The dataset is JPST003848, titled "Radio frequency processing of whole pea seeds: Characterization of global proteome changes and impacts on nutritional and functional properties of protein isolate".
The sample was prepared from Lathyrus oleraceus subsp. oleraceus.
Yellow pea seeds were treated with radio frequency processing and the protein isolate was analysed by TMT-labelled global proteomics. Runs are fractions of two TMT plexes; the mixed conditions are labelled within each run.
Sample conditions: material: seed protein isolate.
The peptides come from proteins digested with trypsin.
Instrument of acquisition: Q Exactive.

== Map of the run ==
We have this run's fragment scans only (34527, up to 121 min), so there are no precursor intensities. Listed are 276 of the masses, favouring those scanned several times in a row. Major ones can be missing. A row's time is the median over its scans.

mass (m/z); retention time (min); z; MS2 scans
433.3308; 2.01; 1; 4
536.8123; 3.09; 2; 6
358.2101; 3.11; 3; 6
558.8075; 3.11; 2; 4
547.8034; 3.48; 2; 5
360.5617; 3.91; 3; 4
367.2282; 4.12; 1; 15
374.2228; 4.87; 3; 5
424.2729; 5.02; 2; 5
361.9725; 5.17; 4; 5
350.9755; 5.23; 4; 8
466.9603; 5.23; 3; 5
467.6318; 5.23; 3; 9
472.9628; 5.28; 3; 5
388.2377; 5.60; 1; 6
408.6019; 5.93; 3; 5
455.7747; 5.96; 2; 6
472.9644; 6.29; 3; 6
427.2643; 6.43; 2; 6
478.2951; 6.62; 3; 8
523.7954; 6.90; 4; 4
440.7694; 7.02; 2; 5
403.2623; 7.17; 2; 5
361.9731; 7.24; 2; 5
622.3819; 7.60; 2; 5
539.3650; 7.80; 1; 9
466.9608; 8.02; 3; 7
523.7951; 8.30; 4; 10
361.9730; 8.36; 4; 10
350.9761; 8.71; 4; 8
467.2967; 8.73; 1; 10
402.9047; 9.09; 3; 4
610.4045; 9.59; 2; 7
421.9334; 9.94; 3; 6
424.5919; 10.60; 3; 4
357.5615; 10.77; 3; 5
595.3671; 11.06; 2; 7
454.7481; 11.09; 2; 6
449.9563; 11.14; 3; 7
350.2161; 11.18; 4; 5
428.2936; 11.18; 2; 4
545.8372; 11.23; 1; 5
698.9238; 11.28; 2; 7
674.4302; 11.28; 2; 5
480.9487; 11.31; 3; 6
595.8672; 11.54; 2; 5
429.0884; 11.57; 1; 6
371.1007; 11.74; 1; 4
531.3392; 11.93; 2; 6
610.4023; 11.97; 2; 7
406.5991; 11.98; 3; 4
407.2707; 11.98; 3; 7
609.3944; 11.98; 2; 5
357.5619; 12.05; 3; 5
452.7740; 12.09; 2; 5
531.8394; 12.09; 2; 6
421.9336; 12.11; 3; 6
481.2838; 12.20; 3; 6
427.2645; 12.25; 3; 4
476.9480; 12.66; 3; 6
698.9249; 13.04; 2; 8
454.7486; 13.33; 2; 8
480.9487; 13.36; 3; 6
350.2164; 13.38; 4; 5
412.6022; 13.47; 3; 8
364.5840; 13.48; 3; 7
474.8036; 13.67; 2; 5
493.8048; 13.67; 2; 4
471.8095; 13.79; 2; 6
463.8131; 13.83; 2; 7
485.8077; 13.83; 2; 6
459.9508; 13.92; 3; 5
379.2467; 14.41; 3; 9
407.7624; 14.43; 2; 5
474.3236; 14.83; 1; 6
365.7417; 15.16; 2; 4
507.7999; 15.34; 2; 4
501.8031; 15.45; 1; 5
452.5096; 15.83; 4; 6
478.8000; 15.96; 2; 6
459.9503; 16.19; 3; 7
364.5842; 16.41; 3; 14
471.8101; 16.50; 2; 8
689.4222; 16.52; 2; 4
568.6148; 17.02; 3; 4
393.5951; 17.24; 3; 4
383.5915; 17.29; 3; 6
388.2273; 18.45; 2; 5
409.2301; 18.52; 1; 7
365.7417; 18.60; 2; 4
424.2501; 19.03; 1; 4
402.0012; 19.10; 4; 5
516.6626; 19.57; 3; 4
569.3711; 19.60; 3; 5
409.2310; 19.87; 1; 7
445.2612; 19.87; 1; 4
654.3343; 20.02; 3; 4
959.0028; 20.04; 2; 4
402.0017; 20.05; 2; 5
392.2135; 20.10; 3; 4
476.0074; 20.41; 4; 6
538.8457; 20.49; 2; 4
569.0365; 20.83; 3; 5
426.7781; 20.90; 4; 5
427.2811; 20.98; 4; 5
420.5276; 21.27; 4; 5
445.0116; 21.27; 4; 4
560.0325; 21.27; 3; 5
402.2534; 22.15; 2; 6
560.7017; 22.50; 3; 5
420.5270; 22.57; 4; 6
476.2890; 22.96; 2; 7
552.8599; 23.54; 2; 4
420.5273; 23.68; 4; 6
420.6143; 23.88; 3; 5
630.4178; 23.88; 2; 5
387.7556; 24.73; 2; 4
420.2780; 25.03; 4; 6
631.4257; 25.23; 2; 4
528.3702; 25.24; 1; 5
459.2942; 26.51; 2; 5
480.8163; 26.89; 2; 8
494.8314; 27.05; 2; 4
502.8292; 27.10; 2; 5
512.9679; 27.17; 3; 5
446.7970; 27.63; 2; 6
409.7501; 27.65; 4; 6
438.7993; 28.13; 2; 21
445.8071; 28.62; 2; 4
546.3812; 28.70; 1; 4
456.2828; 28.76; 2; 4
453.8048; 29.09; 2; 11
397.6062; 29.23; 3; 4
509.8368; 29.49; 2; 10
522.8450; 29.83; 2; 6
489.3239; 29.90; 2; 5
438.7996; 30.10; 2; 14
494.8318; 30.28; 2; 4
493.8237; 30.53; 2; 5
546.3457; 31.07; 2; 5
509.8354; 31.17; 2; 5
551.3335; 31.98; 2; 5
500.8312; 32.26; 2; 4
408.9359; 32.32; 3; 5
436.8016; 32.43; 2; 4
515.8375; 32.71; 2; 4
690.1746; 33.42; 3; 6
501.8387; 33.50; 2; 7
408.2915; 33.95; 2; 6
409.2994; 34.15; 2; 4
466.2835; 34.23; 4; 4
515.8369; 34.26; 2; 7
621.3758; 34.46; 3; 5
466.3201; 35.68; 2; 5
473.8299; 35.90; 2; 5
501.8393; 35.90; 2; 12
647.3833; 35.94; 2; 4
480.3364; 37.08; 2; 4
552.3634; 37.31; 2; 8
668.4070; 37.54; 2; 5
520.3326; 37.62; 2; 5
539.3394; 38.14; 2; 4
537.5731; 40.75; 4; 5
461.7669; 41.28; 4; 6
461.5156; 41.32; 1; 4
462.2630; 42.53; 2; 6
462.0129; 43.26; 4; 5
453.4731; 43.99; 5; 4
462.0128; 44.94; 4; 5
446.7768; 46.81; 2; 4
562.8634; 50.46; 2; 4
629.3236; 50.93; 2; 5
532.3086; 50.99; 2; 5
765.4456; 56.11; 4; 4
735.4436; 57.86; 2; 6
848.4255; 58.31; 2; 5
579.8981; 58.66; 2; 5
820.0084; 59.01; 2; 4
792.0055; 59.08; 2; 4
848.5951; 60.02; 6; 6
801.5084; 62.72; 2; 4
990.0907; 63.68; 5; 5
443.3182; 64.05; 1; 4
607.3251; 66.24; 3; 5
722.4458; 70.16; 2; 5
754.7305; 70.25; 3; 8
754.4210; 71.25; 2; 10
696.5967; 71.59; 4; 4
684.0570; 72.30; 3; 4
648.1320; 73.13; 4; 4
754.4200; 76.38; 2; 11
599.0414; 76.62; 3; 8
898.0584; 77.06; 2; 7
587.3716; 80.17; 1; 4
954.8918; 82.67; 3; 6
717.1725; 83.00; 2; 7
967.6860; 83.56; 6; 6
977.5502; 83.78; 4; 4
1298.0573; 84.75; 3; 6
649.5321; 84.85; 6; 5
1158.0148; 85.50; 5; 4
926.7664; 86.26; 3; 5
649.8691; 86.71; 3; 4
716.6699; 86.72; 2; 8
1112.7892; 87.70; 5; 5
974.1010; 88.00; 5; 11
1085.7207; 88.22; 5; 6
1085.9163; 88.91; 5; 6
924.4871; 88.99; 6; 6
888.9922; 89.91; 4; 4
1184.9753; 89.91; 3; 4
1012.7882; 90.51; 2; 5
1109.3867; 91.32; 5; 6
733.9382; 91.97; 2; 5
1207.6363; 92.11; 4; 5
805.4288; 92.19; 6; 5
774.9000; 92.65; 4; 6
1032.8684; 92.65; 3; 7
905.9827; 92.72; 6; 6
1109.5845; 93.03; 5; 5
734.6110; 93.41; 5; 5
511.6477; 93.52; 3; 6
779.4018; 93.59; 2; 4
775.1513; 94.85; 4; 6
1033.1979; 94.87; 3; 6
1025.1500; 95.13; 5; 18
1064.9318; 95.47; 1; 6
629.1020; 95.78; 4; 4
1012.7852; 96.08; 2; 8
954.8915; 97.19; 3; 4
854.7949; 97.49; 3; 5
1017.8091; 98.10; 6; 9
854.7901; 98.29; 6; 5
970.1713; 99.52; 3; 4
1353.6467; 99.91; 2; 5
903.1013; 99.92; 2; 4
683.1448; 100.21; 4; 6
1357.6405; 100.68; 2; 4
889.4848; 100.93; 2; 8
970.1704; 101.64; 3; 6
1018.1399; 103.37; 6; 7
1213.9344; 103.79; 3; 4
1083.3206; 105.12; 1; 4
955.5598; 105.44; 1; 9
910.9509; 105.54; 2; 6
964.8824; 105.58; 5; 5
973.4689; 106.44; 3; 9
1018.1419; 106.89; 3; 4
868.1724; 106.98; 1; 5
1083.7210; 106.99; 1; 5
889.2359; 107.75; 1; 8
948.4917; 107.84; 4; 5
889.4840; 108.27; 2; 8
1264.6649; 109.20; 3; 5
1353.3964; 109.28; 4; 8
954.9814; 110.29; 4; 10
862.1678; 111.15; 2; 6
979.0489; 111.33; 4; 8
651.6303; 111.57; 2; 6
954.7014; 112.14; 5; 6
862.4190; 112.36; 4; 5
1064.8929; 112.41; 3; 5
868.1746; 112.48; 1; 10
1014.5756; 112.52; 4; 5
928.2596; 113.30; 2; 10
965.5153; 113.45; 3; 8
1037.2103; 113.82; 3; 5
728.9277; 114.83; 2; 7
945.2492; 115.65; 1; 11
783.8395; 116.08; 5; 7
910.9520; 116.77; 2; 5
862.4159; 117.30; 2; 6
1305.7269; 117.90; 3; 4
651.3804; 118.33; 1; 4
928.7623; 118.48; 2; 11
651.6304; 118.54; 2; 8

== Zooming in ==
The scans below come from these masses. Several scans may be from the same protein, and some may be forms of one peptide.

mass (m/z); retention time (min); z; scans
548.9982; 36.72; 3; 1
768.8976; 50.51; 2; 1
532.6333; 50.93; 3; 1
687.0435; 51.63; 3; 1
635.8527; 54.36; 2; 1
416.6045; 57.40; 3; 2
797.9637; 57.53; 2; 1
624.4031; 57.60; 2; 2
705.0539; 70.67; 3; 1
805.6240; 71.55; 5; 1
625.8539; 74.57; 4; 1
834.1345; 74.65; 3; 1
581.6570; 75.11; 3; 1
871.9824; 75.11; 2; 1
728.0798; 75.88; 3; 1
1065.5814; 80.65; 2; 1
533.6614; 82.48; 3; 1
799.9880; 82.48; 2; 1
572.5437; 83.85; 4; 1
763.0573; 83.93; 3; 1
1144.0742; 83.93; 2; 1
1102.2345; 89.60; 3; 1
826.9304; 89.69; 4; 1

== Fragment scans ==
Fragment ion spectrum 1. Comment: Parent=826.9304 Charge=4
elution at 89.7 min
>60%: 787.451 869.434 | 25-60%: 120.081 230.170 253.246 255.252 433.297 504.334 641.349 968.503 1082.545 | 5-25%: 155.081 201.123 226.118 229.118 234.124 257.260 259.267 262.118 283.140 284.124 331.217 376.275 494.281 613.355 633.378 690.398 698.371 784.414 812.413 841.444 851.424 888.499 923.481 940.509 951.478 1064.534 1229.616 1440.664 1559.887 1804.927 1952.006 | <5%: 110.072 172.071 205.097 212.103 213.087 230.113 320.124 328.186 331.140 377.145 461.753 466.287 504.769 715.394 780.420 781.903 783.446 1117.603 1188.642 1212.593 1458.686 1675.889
Peak annotations:
| m/z | ion |
|---|---|
| 376.275 | y1 |
| 433.297 | y2 |
| 504.334 | y3 |
| 633.378 | y4 |
| 690.398 | y5 |
| 787.451 | y6 |
| 888.499 | y7 |
| 1117.603 | y9 |
| 1188.642 | y10 |
| 331.217 | b1 |
| 494.281 | b2 |
| 641.349 | b3 |
| 698.371 | b4 |
| 812.413 | b5 |
| 869.434 | b6 |
| 968.503 | b7 |
| 1082.545 | b8 |
| 1229.616 | b9 |
| 1458.686 | b12 |
| 851.424 | b6-H2O |
| 951.478 | b7-NH3 |
| 1064.534 | b8-H2O |
| 1212.593 | b9-NH3 |
| 1440.664 | b12-H2O |
| 466.287 | a2 |
| 613.355 | a3 |
| 784.414 | a5 |
| 841.444 | a6 |
| 940.509 | a7 |
| 155.081 | int PG |
| 172.071 | int GN |
| 201.123 | int VE-CO |
| 205.097 | int FG |
| 212.103 | int TQ-H2O |
| 229.118 | int VE |
| 230.113 | int TQ |
| 234.124 | int NF-CO |
| 262.118 | int NF |
| 284.124 | int PGE |
| 320.124 | int FGD |
| 328.186 | int VEV |
| 377.145 | int FGDG |
| 120.081 | imm. F |
| 230.170 | cleaved tag |
Peptide: [TMT6plex]-TYFGNGVNFGDGFVEVLAATQTPGEAGK[TMT6plex]
Assignment confidence: 99%

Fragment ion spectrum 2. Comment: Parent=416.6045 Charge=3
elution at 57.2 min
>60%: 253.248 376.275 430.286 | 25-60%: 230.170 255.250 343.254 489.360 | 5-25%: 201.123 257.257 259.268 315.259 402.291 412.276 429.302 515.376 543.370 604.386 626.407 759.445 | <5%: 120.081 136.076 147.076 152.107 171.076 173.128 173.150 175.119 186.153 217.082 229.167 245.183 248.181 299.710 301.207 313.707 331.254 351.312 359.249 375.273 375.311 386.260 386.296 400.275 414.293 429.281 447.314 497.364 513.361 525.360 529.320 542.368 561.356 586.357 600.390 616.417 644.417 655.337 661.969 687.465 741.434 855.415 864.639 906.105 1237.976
Peak annotations:
| m/z | ion |
|---|---|
| 376.275 | y1 |
| 489.360 | y2 |
| 245.183 | y2^2 |
| 604.386 | y3 |
| 343.254 | b1 |
| 430.286 | b2 |
| 543.370 | b3 |
| 644.417 | b4 |
| 759.445 | b5 |
| 359.249 | y1-NH3 |
| 412.276 | b2-H2O |
| 525.360 | b3-H2O |
| 626.407 | b4-H2O |
| 741.434 | b5-H2O |
| 315.259 | a1 |
| 402.291 | a2 |
| 515.376 | a3 |
| 173.128 | int SL-CO |
| 201.123 | int SL |
| 217.082 | int TD |
| 230.170 | cleaved tag |
Peptide: [TMT6plex]-LSLTDLK[TMT6plex]
Assignment confidence: 50%
Not ruled out: [TMT6plex]-LSLTDIK[TMT6plex] (confidence 50%)
The I/L forms fit the peaks equally well.

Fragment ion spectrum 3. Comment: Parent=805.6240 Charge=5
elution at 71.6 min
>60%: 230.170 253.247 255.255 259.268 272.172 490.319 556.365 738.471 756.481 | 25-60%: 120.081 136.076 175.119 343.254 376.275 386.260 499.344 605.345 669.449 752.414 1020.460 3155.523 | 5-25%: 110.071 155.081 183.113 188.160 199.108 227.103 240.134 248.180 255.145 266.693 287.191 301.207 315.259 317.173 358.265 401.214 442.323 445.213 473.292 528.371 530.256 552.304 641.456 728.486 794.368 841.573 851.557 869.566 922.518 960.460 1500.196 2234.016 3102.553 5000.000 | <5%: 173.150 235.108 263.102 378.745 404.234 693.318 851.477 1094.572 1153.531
Peak annotations: no ion series assigned
Peptide: unidentified

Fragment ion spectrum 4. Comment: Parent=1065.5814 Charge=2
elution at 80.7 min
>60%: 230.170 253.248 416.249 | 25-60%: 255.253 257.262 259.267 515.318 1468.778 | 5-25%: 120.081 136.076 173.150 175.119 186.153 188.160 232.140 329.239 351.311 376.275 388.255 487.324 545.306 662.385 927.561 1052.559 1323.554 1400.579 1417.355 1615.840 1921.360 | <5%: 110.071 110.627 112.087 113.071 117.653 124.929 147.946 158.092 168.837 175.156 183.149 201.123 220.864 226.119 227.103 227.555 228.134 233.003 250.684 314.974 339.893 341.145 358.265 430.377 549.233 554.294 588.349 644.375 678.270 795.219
Peak annotations:
| m/z | ion |
|---|---|
| 175.119 | y1 |
| 232.140 | y2 |
| 545.306 | y5 |
| 644.375 | y6 |
| 927.561 | y9 |
| 1468.778 | y14 |
| 1615.840 | y15 |
| 416.249 | b1 |
| 515.318 | b2 |
| 662.385 | b3 |
| 158.092 | y1-NH3 |
| 388.255 | a1 |
| 487.324 | a2 |
| 341.145 | int PEN |
| 112.087 | imm. R-NH3 |
| 120.081 | imm. F |
| 230.170 | cleaved tag |
Peptide: [TMT6plex]-WVFPENNSGIIVLAEGR
Assignment confidence: 99%

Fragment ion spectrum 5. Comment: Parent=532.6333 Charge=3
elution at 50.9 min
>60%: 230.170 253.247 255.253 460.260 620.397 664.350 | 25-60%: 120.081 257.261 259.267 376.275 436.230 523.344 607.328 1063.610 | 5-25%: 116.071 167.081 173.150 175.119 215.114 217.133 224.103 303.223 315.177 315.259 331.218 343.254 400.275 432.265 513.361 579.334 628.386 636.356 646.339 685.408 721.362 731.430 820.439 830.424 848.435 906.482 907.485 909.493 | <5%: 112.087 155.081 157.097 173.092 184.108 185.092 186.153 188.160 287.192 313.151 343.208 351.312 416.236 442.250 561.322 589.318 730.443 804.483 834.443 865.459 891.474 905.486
Peak annotations:
| m/z | ion |
|---|---|
| 376.275 | y1 |
| 523.344 | y2 |
| 620.397 | y3 |
| 331.218 | b1 |
| 460.260 | b2 |
| 607.328 | b3 |
| 664.350 | b4 |
| 848.435 | b6 |
| 730.443 | y4-H2O |
| 731.430 | y4-NH3 |
| 442.250 | b2-H2O |
| 589.318 | b3-H2O |
| 646.339 | b4-H2O |
| 830.424 | b6-H2O |
| 303.223 | a1 |
| 432.265 | a2 |
| 579.334 | a3 |
| 636.356 | a4 |
| 820.439 | a6 |
| 155.081 | int GP |
| 157.097 | int PS-CO |
| 167.081 | int PS-H2O |
| 185.092 | int PS |
| 313.151 | int PSQ |
| 120.081 | imm. F |
| 230.170 | cleaved tag |
Peptide: [TMT6plex]-TEFGPSQPFK[TMT6plex]
Assignment confidence: 99%

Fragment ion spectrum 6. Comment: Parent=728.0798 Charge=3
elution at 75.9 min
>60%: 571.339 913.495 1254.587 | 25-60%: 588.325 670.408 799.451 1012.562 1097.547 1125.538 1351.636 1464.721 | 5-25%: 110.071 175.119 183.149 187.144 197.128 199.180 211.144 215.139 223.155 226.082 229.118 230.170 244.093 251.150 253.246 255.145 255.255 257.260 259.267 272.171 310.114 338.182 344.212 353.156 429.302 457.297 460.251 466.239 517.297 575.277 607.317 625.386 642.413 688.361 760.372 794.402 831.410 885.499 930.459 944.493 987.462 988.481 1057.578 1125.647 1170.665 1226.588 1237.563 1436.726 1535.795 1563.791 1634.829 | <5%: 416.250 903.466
Peak annotations:
| m/z | ion |
|---|---|
| 175.119 | y1 |
| 338.182 | y2 |
| 588.325 | y4 |
| 760.372 | y6 |
| 831.410 | y7 |
| 944.493 | y8 |
| 1057.578 | y9 |
| 1170.665 | y10 |
| 344.212 | b1 |
| 457.297 | b2 |
| 571.339 | b3 |
| 670.408 | b4 |
| 799.451 | b5 |
| 913.495 | b6 |
| 1012.562 | b7 |
| 1125.647 | b8 |
| 429.302 | a2 |
| 642.413 | a4 |
| 885.499 | a6 |
| 223.155 | int HL-CO |
| 226.082 | int EN-H2O |
| 229.118 | int VE |
| 244.093 | int EN |
| 251.150 | int HL |
| 310.114 | int GDH |
| 110.071 | imm. H |
| 230.170 | cleaved tag |
Peptide: [TMT6plex]-NINVENVLILAGDHLYR
Assignment confidence: 99%

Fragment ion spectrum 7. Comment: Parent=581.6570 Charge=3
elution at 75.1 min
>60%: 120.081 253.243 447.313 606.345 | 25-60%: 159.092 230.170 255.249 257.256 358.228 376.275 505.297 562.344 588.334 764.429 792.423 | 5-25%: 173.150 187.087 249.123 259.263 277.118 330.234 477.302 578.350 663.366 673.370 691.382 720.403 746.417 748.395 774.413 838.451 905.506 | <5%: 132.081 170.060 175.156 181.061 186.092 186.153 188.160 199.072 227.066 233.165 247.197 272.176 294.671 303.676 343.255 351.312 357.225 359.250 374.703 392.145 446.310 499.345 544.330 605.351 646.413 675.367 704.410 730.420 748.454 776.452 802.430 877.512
Peak annotations:
| m/z | ion |
|---|---|
| 376.275 | y1 |
| 447.313 | y2 |
| 562.344 | y3 |
| 691.382 | y4 |
| 838.451 | y5 |
| 358.228 | b1 |
| 505.297 | b2 |
| 606.345 | b3 |
| 792.423 | b4 |
| 905.506 | b5 |
| 359.250 | y1-NH3 |
| 544.330 | y3-H2O |
| 673.370 | y4-H2O |
| 588.334 | b3-H2O |
| 774.413 | b4-H2O |
| 330.234 | a1 |
| 477.302 | a2 |
| 578.350 | a3 |
| 764.429 | a4 |
| 877.512 | a5 |
| 249.123 | int FT |
| 277.118 | int FE |
| 392.145 | int FED |
| 120.081 | imm. F |
| 159.092 | imm. W |
| 230.170 | cleaved tag |
Peptide: [TMT6plex]-QFTWIFEDAK[TMT6plex]
Assignment confidence: 99%

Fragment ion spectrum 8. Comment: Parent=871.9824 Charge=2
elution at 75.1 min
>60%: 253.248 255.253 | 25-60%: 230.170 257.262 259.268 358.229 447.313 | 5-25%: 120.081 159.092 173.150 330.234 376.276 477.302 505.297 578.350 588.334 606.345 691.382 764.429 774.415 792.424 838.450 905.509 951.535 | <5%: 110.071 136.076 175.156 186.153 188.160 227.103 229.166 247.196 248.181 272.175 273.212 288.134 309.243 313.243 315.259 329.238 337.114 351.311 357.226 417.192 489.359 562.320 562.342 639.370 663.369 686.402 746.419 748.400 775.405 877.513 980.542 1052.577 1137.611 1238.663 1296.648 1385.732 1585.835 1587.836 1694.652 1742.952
Same neutral mass as scan 7, in a different charge state and at about the same time. The peaks in common include that scan's b3, b4, b5, y1, y2, y3, y4 and y5.
Peak annotations:
| m/z | ion |
|---|---|
| 376.276 | y1 |
| 447.313 | y2 |
| 562.342 | y3 |
| 691.382 | y4 |
| 838.450 | y5 |
| 951.535 | y6 |
| 1137.611 | y7 |
| 1238.663 | y8 |
| 1385.732 | y9 |
| 358.229 | b1 |
| 505.297 | b2 |
| 606.345 | b3 |
| 792.424 | b4 |
| 905.509 | b5 |
| 1052.577 | b6 |
| 1296.648 | b8 |
| 588.334 | b3-H2O |
| 774.415 | b4-H2O |
| 775.405 | b4-NH3 |
| 330.234 | a1 |
| 477.302 | a2 |
| 578.350 | a3 |
| 764.429 | a4 |
| 877.513 | a5 |
| 1742.952 | parent |
| 120.081 | imm. F |
| 159.092 | imm. W |
| 230.170 | cleaved tag |
Peptide: [TMT6plex]-QFTWIFEDAK[TMT6plex]
Assignment confidence: 99%

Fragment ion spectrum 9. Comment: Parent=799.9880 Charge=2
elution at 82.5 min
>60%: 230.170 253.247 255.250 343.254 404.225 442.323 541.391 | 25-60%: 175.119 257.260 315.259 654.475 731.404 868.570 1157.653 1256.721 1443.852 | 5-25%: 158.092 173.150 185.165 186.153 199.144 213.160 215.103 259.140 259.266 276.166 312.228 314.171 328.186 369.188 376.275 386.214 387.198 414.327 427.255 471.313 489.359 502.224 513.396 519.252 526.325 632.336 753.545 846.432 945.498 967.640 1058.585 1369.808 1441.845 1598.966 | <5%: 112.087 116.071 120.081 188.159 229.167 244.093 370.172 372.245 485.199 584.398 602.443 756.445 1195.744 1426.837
Peak annotations:
| m/z | ion |
|---|---|
| 175.119 | y1 |
| 276.166 | y2 |
| 404.225 | y3 |
| 519.252 | y4 |
| 632.336 | y5 |
| 731.404 | y6 |
| 846.432 | y7 |
| 945.498 | y8 |
| 1058.585 | y9 |
| 1157.653 | y10 |
| 1256.721 | y11 |
| 343.254 | b1 |
| 442.323 | b2 |
| 541.391 | b3 |
| 654.475 | b4 |
| 753.545 | b5 |
| 868.570 | b6 |
| 967.640 | b7 |
| 1195.744 | b9 |
| 158.092 | y1-NH3 |
| 259.140 | y2-NH3 |
| 386.214 | y3-H2O |
| 387.198 | y3-NH3 |
| 502.224 | y4-NH3 |
| 315.259 | a1 |
| 414.327 | a2 |
| 513.396 | a3 |
| 1598.966 | parent |
| 185.165 | int VI-CO |
| 199.144 | int VV |
| 213.160 | int VI |
| 215.103 | int VD |
| 244.093 | int DQ |
| 312.228 | int VVI |
| 314.171 | int VDV |
| 328.186 | int IVD |
| 427.255 | int VIVD |
| 112.087 | imm. R-NH3 |
| 230.170 | cleaved tag |
Peptide: [TMT6plex]-LVVIVDVIDQTR
Assignment confidence: 99%

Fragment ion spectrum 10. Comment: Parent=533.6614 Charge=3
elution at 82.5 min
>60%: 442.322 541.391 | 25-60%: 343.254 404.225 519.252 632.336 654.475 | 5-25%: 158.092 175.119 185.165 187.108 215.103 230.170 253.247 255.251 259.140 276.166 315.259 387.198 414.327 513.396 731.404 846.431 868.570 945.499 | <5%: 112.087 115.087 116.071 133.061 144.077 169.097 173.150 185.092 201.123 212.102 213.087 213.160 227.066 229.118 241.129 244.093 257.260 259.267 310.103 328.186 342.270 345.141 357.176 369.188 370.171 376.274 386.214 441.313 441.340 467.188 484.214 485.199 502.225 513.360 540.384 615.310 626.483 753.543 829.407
The same neutral mass as scan 9, at another charge and at about the same time. Shared peaks include scan 9's y1, y2, y3, y4, y5, y6, y7 and y8.
Peak annotations:
| m/z | ion |
|---|---|
| 175.119 | y1 |
| 276.166 | y2 |
| 404.225 | y3 |
| 519.252 | y4 |
| 632.336 | y5 |
| 731.404 | y6 |
| 846.431 | y7 |
| 945.499 | y8 |
| 343.254 | b1 |
| 442.322 | b2 |
| 541.391 | b3 |
| 654.475 | b4 |
| 753.543 | b5 |
| 868.570 | b6 |
| 158.092 | y1-NH3 |
| 259.140 | y2-NH3 |
| 386.214 | y3-H2O |
| 387.198 | y3-NH3 |
| 502.225 | y4-NH3 |
| 615.310 | y5-NH3 |
| 829.407 | y7-NH3 |
| 315.259 | a1 |
| 414.327 | a2 |
| 513.396 | a3 |
| 626.483 | a4 |
| 185.165 | int VI-CO |
| 187.108 | int VD-CO |
| 201.123 | int ID-CO |
| 213.160 | int VI |
| 215.103 | int VD |
| 229.118 | int ID |
| 244.093 | int DQ |
| 328.186 | int IVD |
| 345.141 | int DQT |
| 357.176 | int IDQ |
| 112.087 | imm. R-NH3 |
| 230.170 | cleaved tag |
Peptide: [TMT6plex]-LVVIVDVIDQTR
Assignment confidence: 99%

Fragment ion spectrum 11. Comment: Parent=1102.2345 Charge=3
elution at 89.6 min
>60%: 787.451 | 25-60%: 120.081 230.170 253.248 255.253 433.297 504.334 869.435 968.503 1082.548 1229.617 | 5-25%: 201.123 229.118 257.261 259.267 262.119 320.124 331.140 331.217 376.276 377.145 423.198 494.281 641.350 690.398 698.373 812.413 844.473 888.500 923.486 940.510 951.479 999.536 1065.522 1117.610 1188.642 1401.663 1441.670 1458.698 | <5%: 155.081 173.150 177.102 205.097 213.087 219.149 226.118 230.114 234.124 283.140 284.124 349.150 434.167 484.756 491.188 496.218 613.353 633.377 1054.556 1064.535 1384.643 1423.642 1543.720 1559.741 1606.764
Same neutral mass as scan 1, at another charge and at about the same time. Recurring here: scan 1's y2, y3, y4, y5, y6, y7, y9 and y10.
Peak annotations:
| m/z | ion |
|---|---|
| 376.276 | y1 |
| 433.297 | y2 |
| 504.334 | y3 |
| 633.377 | y4 |
| 690.398 | y5 |
| 787.451 | y6 |
| 888.500 | y7 |
| 1117.610 | y9 |
| 1188.642 | y10 |
| 331.217 | b1 |
| 494.281 | b2 |
| 641.350 | b3 |
| 698.373 | b4 |
| 812.413 | b5 |
| 869.435 | b6 |
| 968.503 | b7 |
| 1082.548 | b8 |
| 1229.617 | b9 |
| 1401.663 | b11 |
| 1458.698 | b12 |
| 999.536 | y8-NH3 |
| 951.479 | b7-NH3 |
| 1064.535 | b8-H2O |
| 1065.522 | b8-NH3 |
| 1384.643 | b11-NH3 |
| 1441.670 | b12-NH3 |
| 613.353 | a3 |
| 940.510 | a7 |
| 1054.556 | a8 |
| 155.081 | int PG |
| 177.102 | int FG-CO |
| 201.123 | int VE-CO |
| 205.097 | int FG |
| 229.118 | int VE |
| 230.114 | int TQ |
| 234.124 | int NF-CO |
| 262.119 | int NF |
| 284.124 | int PGE |
| 320.124 | int FGD |
| 377.145 | int FGDG |
| 434.167 | int NFGD |
| 120.081 | imm. F |
| 230.170 | cleaved tag |
Peptide: [TMT6plex]-TYFGNGVNFGDGFVEVLAATQTPGEAGK[TMT6plex]
Assignment confidence: 99%

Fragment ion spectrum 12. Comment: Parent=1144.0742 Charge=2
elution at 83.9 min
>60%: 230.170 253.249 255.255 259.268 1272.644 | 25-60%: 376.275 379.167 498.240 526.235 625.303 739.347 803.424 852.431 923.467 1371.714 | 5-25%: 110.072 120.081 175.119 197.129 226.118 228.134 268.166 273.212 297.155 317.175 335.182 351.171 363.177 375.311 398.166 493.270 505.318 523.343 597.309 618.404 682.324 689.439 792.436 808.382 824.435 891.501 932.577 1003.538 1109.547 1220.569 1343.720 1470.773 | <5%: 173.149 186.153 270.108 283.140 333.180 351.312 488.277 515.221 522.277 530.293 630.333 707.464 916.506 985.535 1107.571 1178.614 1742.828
Peak annotations:
| m/z | ion |
|---|---|
| 376.275 | y1 |
| 505.318 | y2 |
| 618.404 | y3 |
| 689.439 | y4 |
| 891.501 | y6 |
| 1107.571 | y8 |
| 1178.614 | y9 |
| 803.424 | y13^2 |
| 379.167 | b1 |
| 526.235 | b2 |
| 625.303 | b3 |
| 682.324 | b4 |
| 739.347 | b5 |
| 852.431 | b6 |
| 923.467 | b7 |
| 1109.547 | b8 |
| 351.171 | a1 |
| 498.240 | a2 |
| 597.309 | a3 |
| 824.435 | a6 |
| 228.134 | int GGL |
| 120.081 | imm. F |
| 230.170 | cleaved tag |
Peptide: [+229.1629]-C[+45.9877]FVGGLAWATDSDALEK[+229.1629]
Assignment confidence: 90%

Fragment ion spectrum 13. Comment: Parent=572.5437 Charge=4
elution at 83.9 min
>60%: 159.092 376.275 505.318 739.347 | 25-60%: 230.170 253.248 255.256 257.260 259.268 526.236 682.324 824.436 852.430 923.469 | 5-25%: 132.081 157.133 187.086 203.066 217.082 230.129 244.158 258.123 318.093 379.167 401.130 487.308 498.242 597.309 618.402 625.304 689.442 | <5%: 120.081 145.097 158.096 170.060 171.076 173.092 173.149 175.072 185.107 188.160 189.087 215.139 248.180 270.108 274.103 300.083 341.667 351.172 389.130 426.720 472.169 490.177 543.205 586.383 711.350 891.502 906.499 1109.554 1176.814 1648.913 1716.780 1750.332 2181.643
The same neutral mass as scan 12, in a different charge state and at about the same time. Recurring here: that scan's b6, b7, b8, y1, y2, y3, y4 and y6.
Peak annotations:
| m/z | ion |
|---|---|
| 376.275 | y1 |
| 505.318 | y2 |
| 618.402 | y3 |
| 689.442 | y4 |
| 891.502 | y6 |
| 379.167 | b1 |
| 526.236 | b2 |
| 625.304 | b3 |
| 682.324 | b4 |
| 739.347 | b5 |
| 852.430 | b6 |
| 923.469 | b7 |
| 1109.554 | b8 |
| 487.308 | y2-H2O |
| 244.158 | y2-H2O^2 |
| 351.172 | a1 |
| 498.242 | a2 |
| 597.309 | a3 |
| 711.350 | a5 |
| 824.436 | a6 |
| 145.097 | int AT-CO |
| 173.092 | int AT |
| 175.072 | int DS-CO |
| 189.087 | int TD-CO |
| 203.066 | int DS |
| 217.082 | int TD |
| 230.129 | int AW-CO |
| 258.123 | int AW |
| 274.103 | int SDA |
| 300.083 | int DSD-H2O |
| 318.093 | int DSD |
| 389.130 | int DSDA |
| 120.081 | imm. F |
| 159.092 | imm. W |
| 230.170 | cleaved tag |
Peptide: [+229.1629]-C[+45.9877]FVGGLAWATDSDALEK[+229.1629]
Assignment confidence: 90%

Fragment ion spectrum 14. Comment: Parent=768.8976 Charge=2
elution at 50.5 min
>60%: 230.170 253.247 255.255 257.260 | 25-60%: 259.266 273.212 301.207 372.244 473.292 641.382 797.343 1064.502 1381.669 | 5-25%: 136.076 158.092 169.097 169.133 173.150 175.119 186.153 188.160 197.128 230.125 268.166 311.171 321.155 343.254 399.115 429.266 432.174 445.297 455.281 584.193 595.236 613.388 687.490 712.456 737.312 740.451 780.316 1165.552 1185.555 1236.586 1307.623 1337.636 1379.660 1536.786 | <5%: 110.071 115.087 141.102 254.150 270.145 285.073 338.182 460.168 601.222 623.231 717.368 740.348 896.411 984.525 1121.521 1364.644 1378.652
Peak annotations:
| m/z | ion |
|---|---|
| 175.119 | y1 |
| 338.182 | y2 |
| 601.222 | y5 |
| 797.343 | y7 |
| 896.411 | y8 |
| 1064.502 | y10 |
| 1165.552 | y11 |
| 1236.586 | y12 |
| 301.207 | b1 |
| 372.244 | b2 |
| 473.292 | b3 |
| 641.382 | b5 |
| 740.451 | b6 |
| 158.092 | y1-NH3 |
| 321.155 | y2-NH3 |
| 584.193 | y5-NH3 |
| 780.316 | y7-NH3 |
| 455.281 | b3-H2O |
| 273.212 | a1 |
| 445.297 | a3 |
| 613.388 | a5 |
| 712.456 | a6 |
| 1536.786 | parent |
| 254.150 | int PVG |
| 268.166 | int PAV |
| 270.145 | int ATP |
| 311.171 | int PVGG |
| 460.168 | int PVGGC[+45.9877] |
| 623.231 | int PVGGC[+45.9877]Y |
| 136.076 | imm. Y |
| 230.170 | cleaved tag |
Peptide: [+229.1629]-AATPAVPVGGC[+45.9877]YR
Assignment confidence: 90%

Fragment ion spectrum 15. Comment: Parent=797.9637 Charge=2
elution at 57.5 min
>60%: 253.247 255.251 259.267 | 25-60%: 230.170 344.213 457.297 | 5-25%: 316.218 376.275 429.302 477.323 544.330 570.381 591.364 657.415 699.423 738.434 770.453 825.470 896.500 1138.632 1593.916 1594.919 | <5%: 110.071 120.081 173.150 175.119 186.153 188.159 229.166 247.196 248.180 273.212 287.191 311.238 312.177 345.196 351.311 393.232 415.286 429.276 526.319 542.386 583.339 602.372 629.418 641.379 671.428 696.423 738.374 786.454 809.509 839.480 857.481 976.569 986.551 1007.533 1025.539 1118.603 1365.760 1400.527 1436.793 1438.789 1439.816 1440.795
Peak annotations:
| m/z | ion |
|---|---|
| 376.275 | y1 |
| 477.323 | y2 |
| 591.364 | y3 |
| 738.434 | y4 |
| 825.470 | y5 |
| 896.500 | y6 |
| 1025.539 | y7 |
| 1138.632 | y8 |
| 344.213 | b1 |
| 457.297 | b2 |
| 570.381 | b3 |
| 699.423 | b4 |
| 770.453 | b5 |
| 1118.603 | b8 |
| 1007.533 | y7-H2O |
| 839.480 | b6-H2O |
| 986.551 | b7-H2O |
| 316.218 | a1 |
| 429.302 | a2 |
| 542.386 | a3 |
| 671.428 | a4 |
| 1594.919 | parent |
| 120.081 | imm. F |
| 230.170 | cleaved tag |
Peptide: [TMT6plex]-NILEASFNTK[TMT6plex]
Assignment confidence: 75%

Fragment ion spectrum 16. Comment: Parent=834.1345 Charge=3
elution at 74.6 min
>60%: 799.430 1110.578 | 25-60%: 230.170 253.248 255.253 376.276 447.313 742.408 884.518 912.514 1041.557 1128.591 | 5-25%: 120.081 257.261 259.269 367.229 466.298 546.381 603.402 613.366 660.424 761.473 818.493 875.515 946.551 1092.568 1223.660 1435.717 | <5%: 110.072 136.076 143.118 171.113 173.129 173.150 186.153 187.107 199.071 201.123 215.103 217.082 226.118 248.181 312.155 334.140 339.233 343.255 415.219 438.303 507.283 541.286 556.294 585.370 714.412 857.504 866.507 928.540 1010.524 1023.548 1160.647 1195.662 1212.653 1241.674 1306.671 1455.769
Peak annotations:
| m/z | ion |
|---|---|
| 376.276 | y1 |
| 447.313 | y2 |
| 546.381 | y3 |
| 603.402 | y4 |
| 660.424 | y5 |
| 761.473 | y6 |
| 818.493 | y7 |
| 875.515 | y8 |
| 946.551 | y9 |
| 1160.647 | y11 |
| 367.229 | b1 |
| 466.298 | b2 |
| 613.366 | b3 |
| 742.408 | b4 |
| 799.430 | b5 |
| 912.514 | b6 |
| 1041.557 | b7 |
| 1128.591 | b8 |
| 1241.674 | b9 |
| 1455.769 | b11 |
| 857.504 | y8-H2O |
| 928.540 | y9-H2O |
| 1023.548 | b7-H2O |
| 1110.578 | b8-H2O |
| 1223.660 | b9-H2O |
| 339.233 | a1 |
| 438.303 | a2 |
| 585.370 | a3 |
| 714.412 | a4 |
| 884.518 | a6 |
| 143.118 | int GL-CO |
| 171.113 | int GL |
| 173.129 | int SL-CO |
| 187.107 | int VD-CO |
| 199.071 | int ES-H2O |
| 201.123 | int SL |
| 215.103 | int VD |
| 217.082 | int ES |
| 334.140 | int FEG |
| 415.219 | int SLVD |
| 110.072 | imm. H |
| 120.081 | imm. F |
| 230.170 | cleaved tag |
Peptide: [TMT6plex]-HVFEGLESLVDVAGGTGGVAK[TMT6plex]
Assignment confidence: 99%

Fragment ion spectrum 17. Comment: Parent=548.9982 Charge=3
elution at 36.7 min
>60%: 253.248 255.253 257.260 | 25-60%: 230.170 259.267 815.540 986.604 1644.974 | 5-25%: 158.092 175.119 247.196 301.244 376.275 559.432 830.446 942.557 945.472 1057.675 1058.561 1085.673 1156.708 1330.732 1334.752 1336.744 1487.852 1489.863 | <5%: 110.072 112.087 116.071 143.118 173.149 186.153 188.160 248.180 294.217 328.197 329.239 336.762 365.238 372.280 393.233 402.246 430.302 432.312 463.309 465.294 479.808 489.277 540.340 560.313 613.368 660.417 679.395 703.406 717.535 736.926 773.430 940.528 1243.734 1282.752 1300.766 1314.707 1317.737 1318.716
Peak annotations:
| m/z | ion |
|---|---|
| 175.119 | y1 |
| 402.246 | y4 |
| 489.277 | y5 |
| 560.313 | y6 |
| 773.430 | y9 |
| 830.446 | y10 |
| 945.472 | y11 |
| 1058.561 | y12 |
| 294.217 | b1^2 |
| 815.540 | b3 |
| 465.294 | b5^2 |
| 986.604 | b6 |
| 1085.673 | b7 |
| 1156.708 | b8 |
| 1243.734 | b9 |
| 1300.766 | b10 |
| 679.395 | b11^2 |
| 158.092 | y1-NH3 |
| 328.197 | y3-NH3 |
| 613.368 | b9-H2O^2 |
| 1282.752 | b10-H2O |
| 559.432 | a1 |
| 1057.675 | a7 |
| 1644.974 | parent |
| 112.087 | imm. R-NH3 |
| 230.170 | cleaved tag |
Peptide: [TMT6plex]-K[TMT6plex]LDGGGVASGGLR
Assignment confidence: 99%

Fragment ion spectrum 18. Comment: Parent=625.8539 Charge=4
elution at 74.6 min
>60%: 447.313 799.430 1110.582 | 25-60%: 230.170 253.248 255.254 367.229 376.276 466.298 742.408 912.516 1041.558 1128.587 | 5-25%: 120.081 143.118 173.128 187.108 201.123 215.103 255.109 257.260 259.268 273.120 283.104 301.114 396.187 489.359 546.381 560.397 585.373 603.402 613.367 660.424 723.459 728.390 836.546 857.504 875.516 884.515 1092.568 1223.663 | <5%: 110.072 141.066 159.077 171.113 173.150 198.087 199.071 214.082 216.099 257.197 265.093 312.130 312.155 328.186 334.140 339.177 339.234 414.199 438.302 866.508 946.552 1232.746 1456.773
The same neutral mass as scan 16, in a different charge state and at about the same time. Shared peaks include that scan's b8, y1, y2, y3, y4, y5, y8 and y9.
Peak annotations:
| m/z | ion |
|---|---|
| 376.276 | y1 |
| 447.313 | y2 |
| 546.381 | y3 |
| 603.402 | y4 |
| 660.424 | y5 |
| 875.516 | y8 |
| 946.552 | y9 |
| 367.229 | b1 |
| 466.298 | b2 |
| 613.367 | b3 |
| 742.408 | b4 |
| 799.430 | b5 |
| 912.516 | b6 |
| 1041.558 | b7 |
| 1128.587 | b8 |
| 728.390 | b11^2 |
| 857.504 | y8-H2O |
| 1110.582 | b8-H2O |
| 1223.663 | b9-H2O |
| 339.234 | a1 |
| 438.302 | a2 |
| 585.373 | a3 |
| 884.515 | a6 |
| 141.066 | int GT-H2O |
| 143.118 | int GL-CO |
| 159.077 | int GT |
| 171.113 | int GL |
| 173.128 | int SL-CO |
| 187.108 | int VD-CO |
| 198.087 | int GGT-H2O |
| 201.123 | int SL |
| 215.103 | int VD |
| 216.099 | int GGT |
| 273.120 | int GGTG |
| 328.186 | int LVD |
| 334.140 | int FEG |
| 110.072 | imm. H |
| 120.081 | imm. F |
| 230.170 | cleaved tag |
Peptide: [TMT6plex]-HVFEGLESLVDVAGGTGGVAK[TMT6plex]
Assignment confidence: 99%

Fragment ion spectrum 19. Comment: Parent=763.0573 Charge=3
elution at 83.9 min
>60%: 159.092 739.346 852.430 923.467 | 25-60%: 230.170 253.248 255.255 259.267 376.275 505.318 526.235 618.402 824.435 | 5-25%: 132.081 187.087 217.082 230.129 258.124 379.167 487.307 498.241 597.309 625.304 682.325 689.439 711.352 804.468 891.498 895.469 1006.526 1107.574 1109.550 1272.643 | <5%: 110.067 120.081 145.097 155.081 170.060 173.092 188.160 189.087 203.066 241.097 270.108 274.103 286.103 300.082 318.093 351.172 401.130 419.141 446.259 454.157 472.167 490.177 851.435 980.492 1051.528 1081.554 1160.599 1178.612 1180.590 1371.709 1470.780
Same neutral mass as scan 13, in a different charge state and at about the same time. Recurring here: scan 13's b6, b7, b8, y1, y2, y3, y4 and y6.
Peak annotations:
| m/z | ion |
|---|---|
| 376.275 | y1 |
| 505.318 | y2 |
| 618.402 | y3 |
| 689.439 | y4 |
| 804.468 | y5 |
| 891.498 | y6 |
| 1006.526 | y7 |
| 1107.574 | y8 |
| 1178.612 | y9 |
| 379.167 | b1 |
| 526.235 | b2 |
| 625.304 | b3 |
| 682.325 | b4 |
| 739.346 | b5 |
| 852.430 | b6 |
| 923.467 | b7 |
| 1109.550 | b8 |
| 1180.590 | b9 |
| 487.307 | y2-H2O |
| 1160.599 | y9-H2O |
| 351.172 | a1 |
| 498.241 | a2 |
| 597.309 | a3 |
| 711.352 | a5 |
| 824.435 | a6 |
| 895.469 | a7 |
| 1081.554 | a8 |
| 145.097 | int AT-CO |
| 155.081 | int AT-H2O |
| 173.092 | int AT |
| 189.087 | int TD-CO |
| 203.066 | int DS |
| 217.082 | int TD |
| 230.129 | int AW-CO |
| 258.124 | int AW |
| 274.103 | int SDA |
| 300.082 | int DSD-H2O |
| 318.093 | int DSD |
| 419.141 | int TDSD |
| 120.081 | imm. F |
| 159.092 | imm. W |
| 230.170 | cleaved tag |
Peptide: [+229.1629]-C[+45.9877]FVGGLAWATDSDALEK[+229.1629]
Assignment confidence: 90%

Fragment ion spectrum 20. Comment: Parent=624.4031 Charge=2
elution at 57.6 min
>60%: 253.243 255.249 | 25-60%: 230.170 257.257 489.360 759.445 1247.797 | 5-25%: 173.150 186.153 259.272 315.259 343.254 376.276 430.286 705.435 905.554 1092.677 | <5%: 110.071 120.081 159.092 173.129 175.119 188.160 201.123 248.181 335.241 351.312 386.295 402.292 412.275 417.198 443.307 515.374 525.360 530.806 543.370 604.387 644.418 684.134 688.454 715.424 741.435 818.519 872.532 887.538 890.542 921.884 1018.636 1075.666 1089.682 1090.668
Peak annotations:
| m/z | ion |
|---|---|
| 376.276 | y1 |
| 489.360 | y2 |
| 604.387 | y3 |
| 705.435 | y4 |
| 818.519 | y5 |
| 905.554 | y6 |
| 343.254 | b1 |
| 430.286 | b2 |
| 543.370 | b3 |
| 644.418 | b4 |
| 759.445 | b5 |
| 872.532 | b6 |
| 887.538 | y6-H2O |
| 412.275 | b2-H2O |
| 525.360 | b3-H2O |
| 741.435 | b5-H2O |
| 315.259 | a1 |
| 402.292 | a2 |
| 515.374 | a3 |
| 1247.797 | parent |
| 417.198 | int SLTD |
| 230.170 | cleaved tag |
Peptide: [TMT6plex]-LSLTDLK[TMT6plex]
Assignment confidence: 50%
Not ruled out: [TMT6plex]-LSLTDIK[TMT6plex] (confidence 50%)
The I/L forms fit the peaks equally well.

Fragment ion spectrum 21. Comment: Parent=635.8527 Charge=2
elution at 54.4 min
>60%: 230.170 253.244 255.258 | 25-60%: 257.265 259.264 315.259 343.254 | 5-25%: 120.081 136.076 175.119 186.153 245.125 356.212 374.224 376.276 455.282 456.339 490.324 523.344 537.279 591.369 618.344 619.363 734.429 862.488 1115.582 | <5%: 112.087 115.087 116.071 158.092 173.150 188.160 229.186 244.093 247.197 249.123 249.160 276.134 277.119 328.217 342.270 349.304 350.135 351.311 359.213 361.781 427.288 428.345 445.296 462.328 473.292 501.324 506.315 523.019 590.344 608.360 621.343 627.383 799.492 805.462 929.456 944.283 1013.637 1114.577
Peak annotations:
| m/z | ion |
|---|---|
| 175.119 | y1 |
| 537.279 | y5 |
| 343.254 | b1 |
| 456.339 | b2 |
| 734.429 | b4 |
| 805.462 | b5 |
| 862.488 | b6 |
| 158.092 | y1-NH3 |
| 245.125 | y2-NH3 |
| 315.259 | a1 |
| 428.345 | a2 |
| 244.093 | int DAG |
| 276.134 | int AGF |
| 350.135 | int YDA |
| 112.087 | imm. R-NH3 |
| 120.081 | imm. F |
| 136.076 | imm. Y |
| 230.170 | cleaved tag |
Peptide: [TMT6plex]-LIYDAGFSR
Assignment confidence: 85%

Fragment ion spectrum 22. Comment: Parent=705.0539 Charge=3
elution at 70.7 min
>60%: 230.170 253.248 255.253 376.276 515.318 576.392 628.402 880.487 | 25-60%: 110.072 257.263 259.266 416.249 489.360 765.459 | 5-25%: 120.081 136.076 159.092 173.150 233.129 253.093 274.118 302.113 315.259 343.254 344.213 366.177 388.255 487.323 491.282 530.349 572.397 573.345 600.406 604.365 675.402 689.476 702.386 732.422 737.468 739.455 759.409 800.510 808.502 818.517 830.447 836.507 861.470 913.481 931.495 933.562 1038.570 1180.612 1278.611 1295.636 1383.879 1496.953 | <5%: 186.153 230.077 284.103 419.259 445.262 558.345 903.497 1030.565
Peak annotations:
| m/z | ion |
|---|---|
| 376.276 | y1 |
| 489.360 | y2 |
| 576.392 | y3 |
| 689.476 | y4 |
| 818.517 | y5 |
| 416.249 | b1 |
| 515.318 | b2 |
| 628.402 | b3 |
| 765.459 | b4 |
| 880.487 | b5 |
| 1180.612 | b7 |
| 1295.636 | b8 |
| 800.510 | y5-H2O |
| 1030.565 | y7-NH3 |
| 1278.611 | b8-NH3 |
| 388.255 | a1 |
| 487.323 | a2 |
| 600.406 | a3 |
| 737.468 | a4 |
| 230.077 | int ND |
| 253.093 | int HD |
| 274.118 | int DW-CO |
| 302.113 | int DW |
| 366.177 | int LHD |
| 110.072 | imm. H |
| 159.092 | imm. W |
| 230.170 | cleaved tag |
Peptide: [TMT6plex]-WVLHDWNDELSLK[TMT6plex]
Assignment confidence: 99%

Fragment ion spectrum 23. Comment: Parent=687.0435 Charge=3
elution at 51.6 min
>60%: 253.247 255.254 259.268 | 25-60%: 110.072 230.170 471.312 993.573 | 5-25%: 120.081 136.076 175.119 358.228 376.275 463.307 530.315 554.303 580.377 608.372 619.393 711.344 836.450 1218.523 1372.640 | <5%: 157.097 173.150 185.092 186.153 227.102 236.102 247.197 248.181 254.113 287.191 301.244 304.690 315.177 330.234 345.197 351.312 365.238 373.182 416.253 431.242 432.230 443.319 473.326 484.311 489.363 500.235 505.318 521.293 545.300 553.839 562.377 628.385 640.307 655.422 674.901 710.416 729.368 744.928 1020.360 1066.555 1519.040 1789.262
Peak annotations:
| m/z | ion |
|---|---|
| 376.275 | y1 |
| 463.307 | y2 |
| 562.377 | y3 |
| 619.393 | y4 |
| 287.191 | b1 |
| 358.228 | b2 |
| 471.312 | b3 |
| 608.372 | b4 |
| 304.690 | b4^2 |
| 554.303 | b9^2 |
| 431.242 | b7-H2O^2 |
| 545.300 | b9-H2O^2 |
| 330.234 | a2 |
| 443.319 | a3 |
| 580.377 | a4 |
| 500.235 | int PSSLD |
| 110.072 | imm. H |
| 230.170 | cleaved tag |
Peptide: [TMT6plex]-GALHPSSLDM[Oxidation]WGVSK[TMT6plex]
Assignment confidence: 99%

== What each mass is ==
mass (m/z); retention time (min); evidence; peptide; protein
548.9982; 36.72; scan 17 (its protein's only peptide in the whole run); [TMT6plex]-K[TMT6plex]LDGGGVASGGLR; KDSA (rests on one peptide)
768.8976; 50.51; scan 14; [+229.1629]-AATPAVPVGGC[+45.9877]YR; agpl1
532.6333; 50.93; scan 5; [TMT6plex]-TEFGPSQPFK[TMT6plex]; a variant or close relative of Adenosylhomocysteinase (A0A9D4WQ43)
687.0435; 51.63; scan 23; [TMT6plex]-GALHPSSLDM[Oxidation]WGVSK[TMT6plex]; HMM1
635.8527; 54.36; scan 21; [TMT6plex]-LIYDAGFSR; HMM1 (or a close relative)
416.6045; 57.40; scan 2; [TMT6plex]-LSLTDLK[TMT6plex] (I or L uncertain); Large ribosomal subunit protein eL14 (P55844)
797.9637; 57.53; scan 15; [TMT6plex]-NILEASFNTK[TMT6plex] (uncertain); -
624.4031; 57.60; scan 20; [TMT6plex]-LSLTDLK[TMT6plex] (I or L uncertain); Large ribosomal subunit protein eL14 (P55844)
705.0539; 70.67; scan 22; [TMT6plex]-WVLHDWNDELSLK[TMT6plex]; HMM1 (or a close relative)
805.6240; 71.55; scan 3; unassigned; -
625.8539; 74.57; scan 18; [TMT6plex]-HVFEGLESLVDVAGGTGGVAK[TMT6plex]; HMM1 (or a close relative)
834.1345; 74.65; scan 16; [TMT6plex]-HVFEGLESLVDVAGGTGGVAK[TMT6plex]; HMM1 (or a close relative)
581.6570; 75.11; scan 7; [TMT6plex]-QFTWIFEDAK[TMT6plex]; agpl1
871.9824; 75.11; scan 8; [TMT6plex]-QFTWIFEDAK[TMT6plex]; agpl1
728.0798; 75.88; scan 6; [TMT6plex]-NINVENVLILAGDHLYR; agpl1
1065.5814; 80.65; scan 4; [TMT6plex]-WVFPENNSGIIVLAEGR; Adenosylhomocysteinase (A0A9D4WQ43)
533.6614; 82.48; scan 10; [TMT6plex]-LVVIVDVIDQTR; Large ribosomal subunit protein eL14 (P55844)
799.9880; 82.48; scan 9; [TMT6plex]-LVVIVDVIDQTR; Large ribosomal subunit protein eL14 (P55844)
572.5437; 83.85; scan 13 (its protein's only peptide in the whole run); [+229.1629]-C[+45.9877]FVGGLAWATDSDALEK[+229.1629]; RRM domain-containing protein (A0A9D5A092) (rests on one peptide)
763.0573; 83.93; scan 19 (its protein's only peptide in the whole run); [+229.1629]-C[+45.9877]FVGGLAWATDSDALEK[+229.1629]; RRM domain-containing protein (A0A9D5A092) (rests on one peptide)
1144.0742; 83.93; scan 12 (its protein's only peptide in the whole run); [+229.1629]-C[+45.9877]FVGGLAWATDSDALEK[+229.1629]; RRM domain-containing protein (A0A9D5A092) (rests on one peptide)
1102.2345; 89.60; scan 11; [TMT6plex]-TYFGNGVNFGDGFVEVLAATQTPGEAGK[TMT6plex]; agpl1
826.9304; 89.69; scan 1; [TMT6plex]-TYFGNGVNFGDGFVEVLAATQTPGEAGK[TMT6plex]; agpl1

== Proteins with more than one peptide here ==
- Scans 1, 6, 7, 8, 11 and 14: 4 peptides of Glucose-1-phosphate adenylyltransferase (agpl1, Q43819). These scans cover residues 98-110, 145-172 and 184-210 of its 510 residues.
- Scans 2, 9, 10 and 20: 2 peptides of Large ribosomal subunit protein eL14 (P55844). These scans cover residues 24-35 and 53-59 of its 133 residues.
- Scans 4 and 5: 2 peptides of Adenosylhomocysteinase (KIW84_052966, A0A9D4WQ43) or of its close relatives.
- Scans 16, 18, 21, 22 and 23: 4 peptides of (+)-6a-hydroxymaackiain 3-O-methyltransferase 1 (HMM1, O24305). These scans cover residues 123-137, 191-211, 261-273 and 335-343 of its 360 residues. 3 of the peptides could also come from a close relative.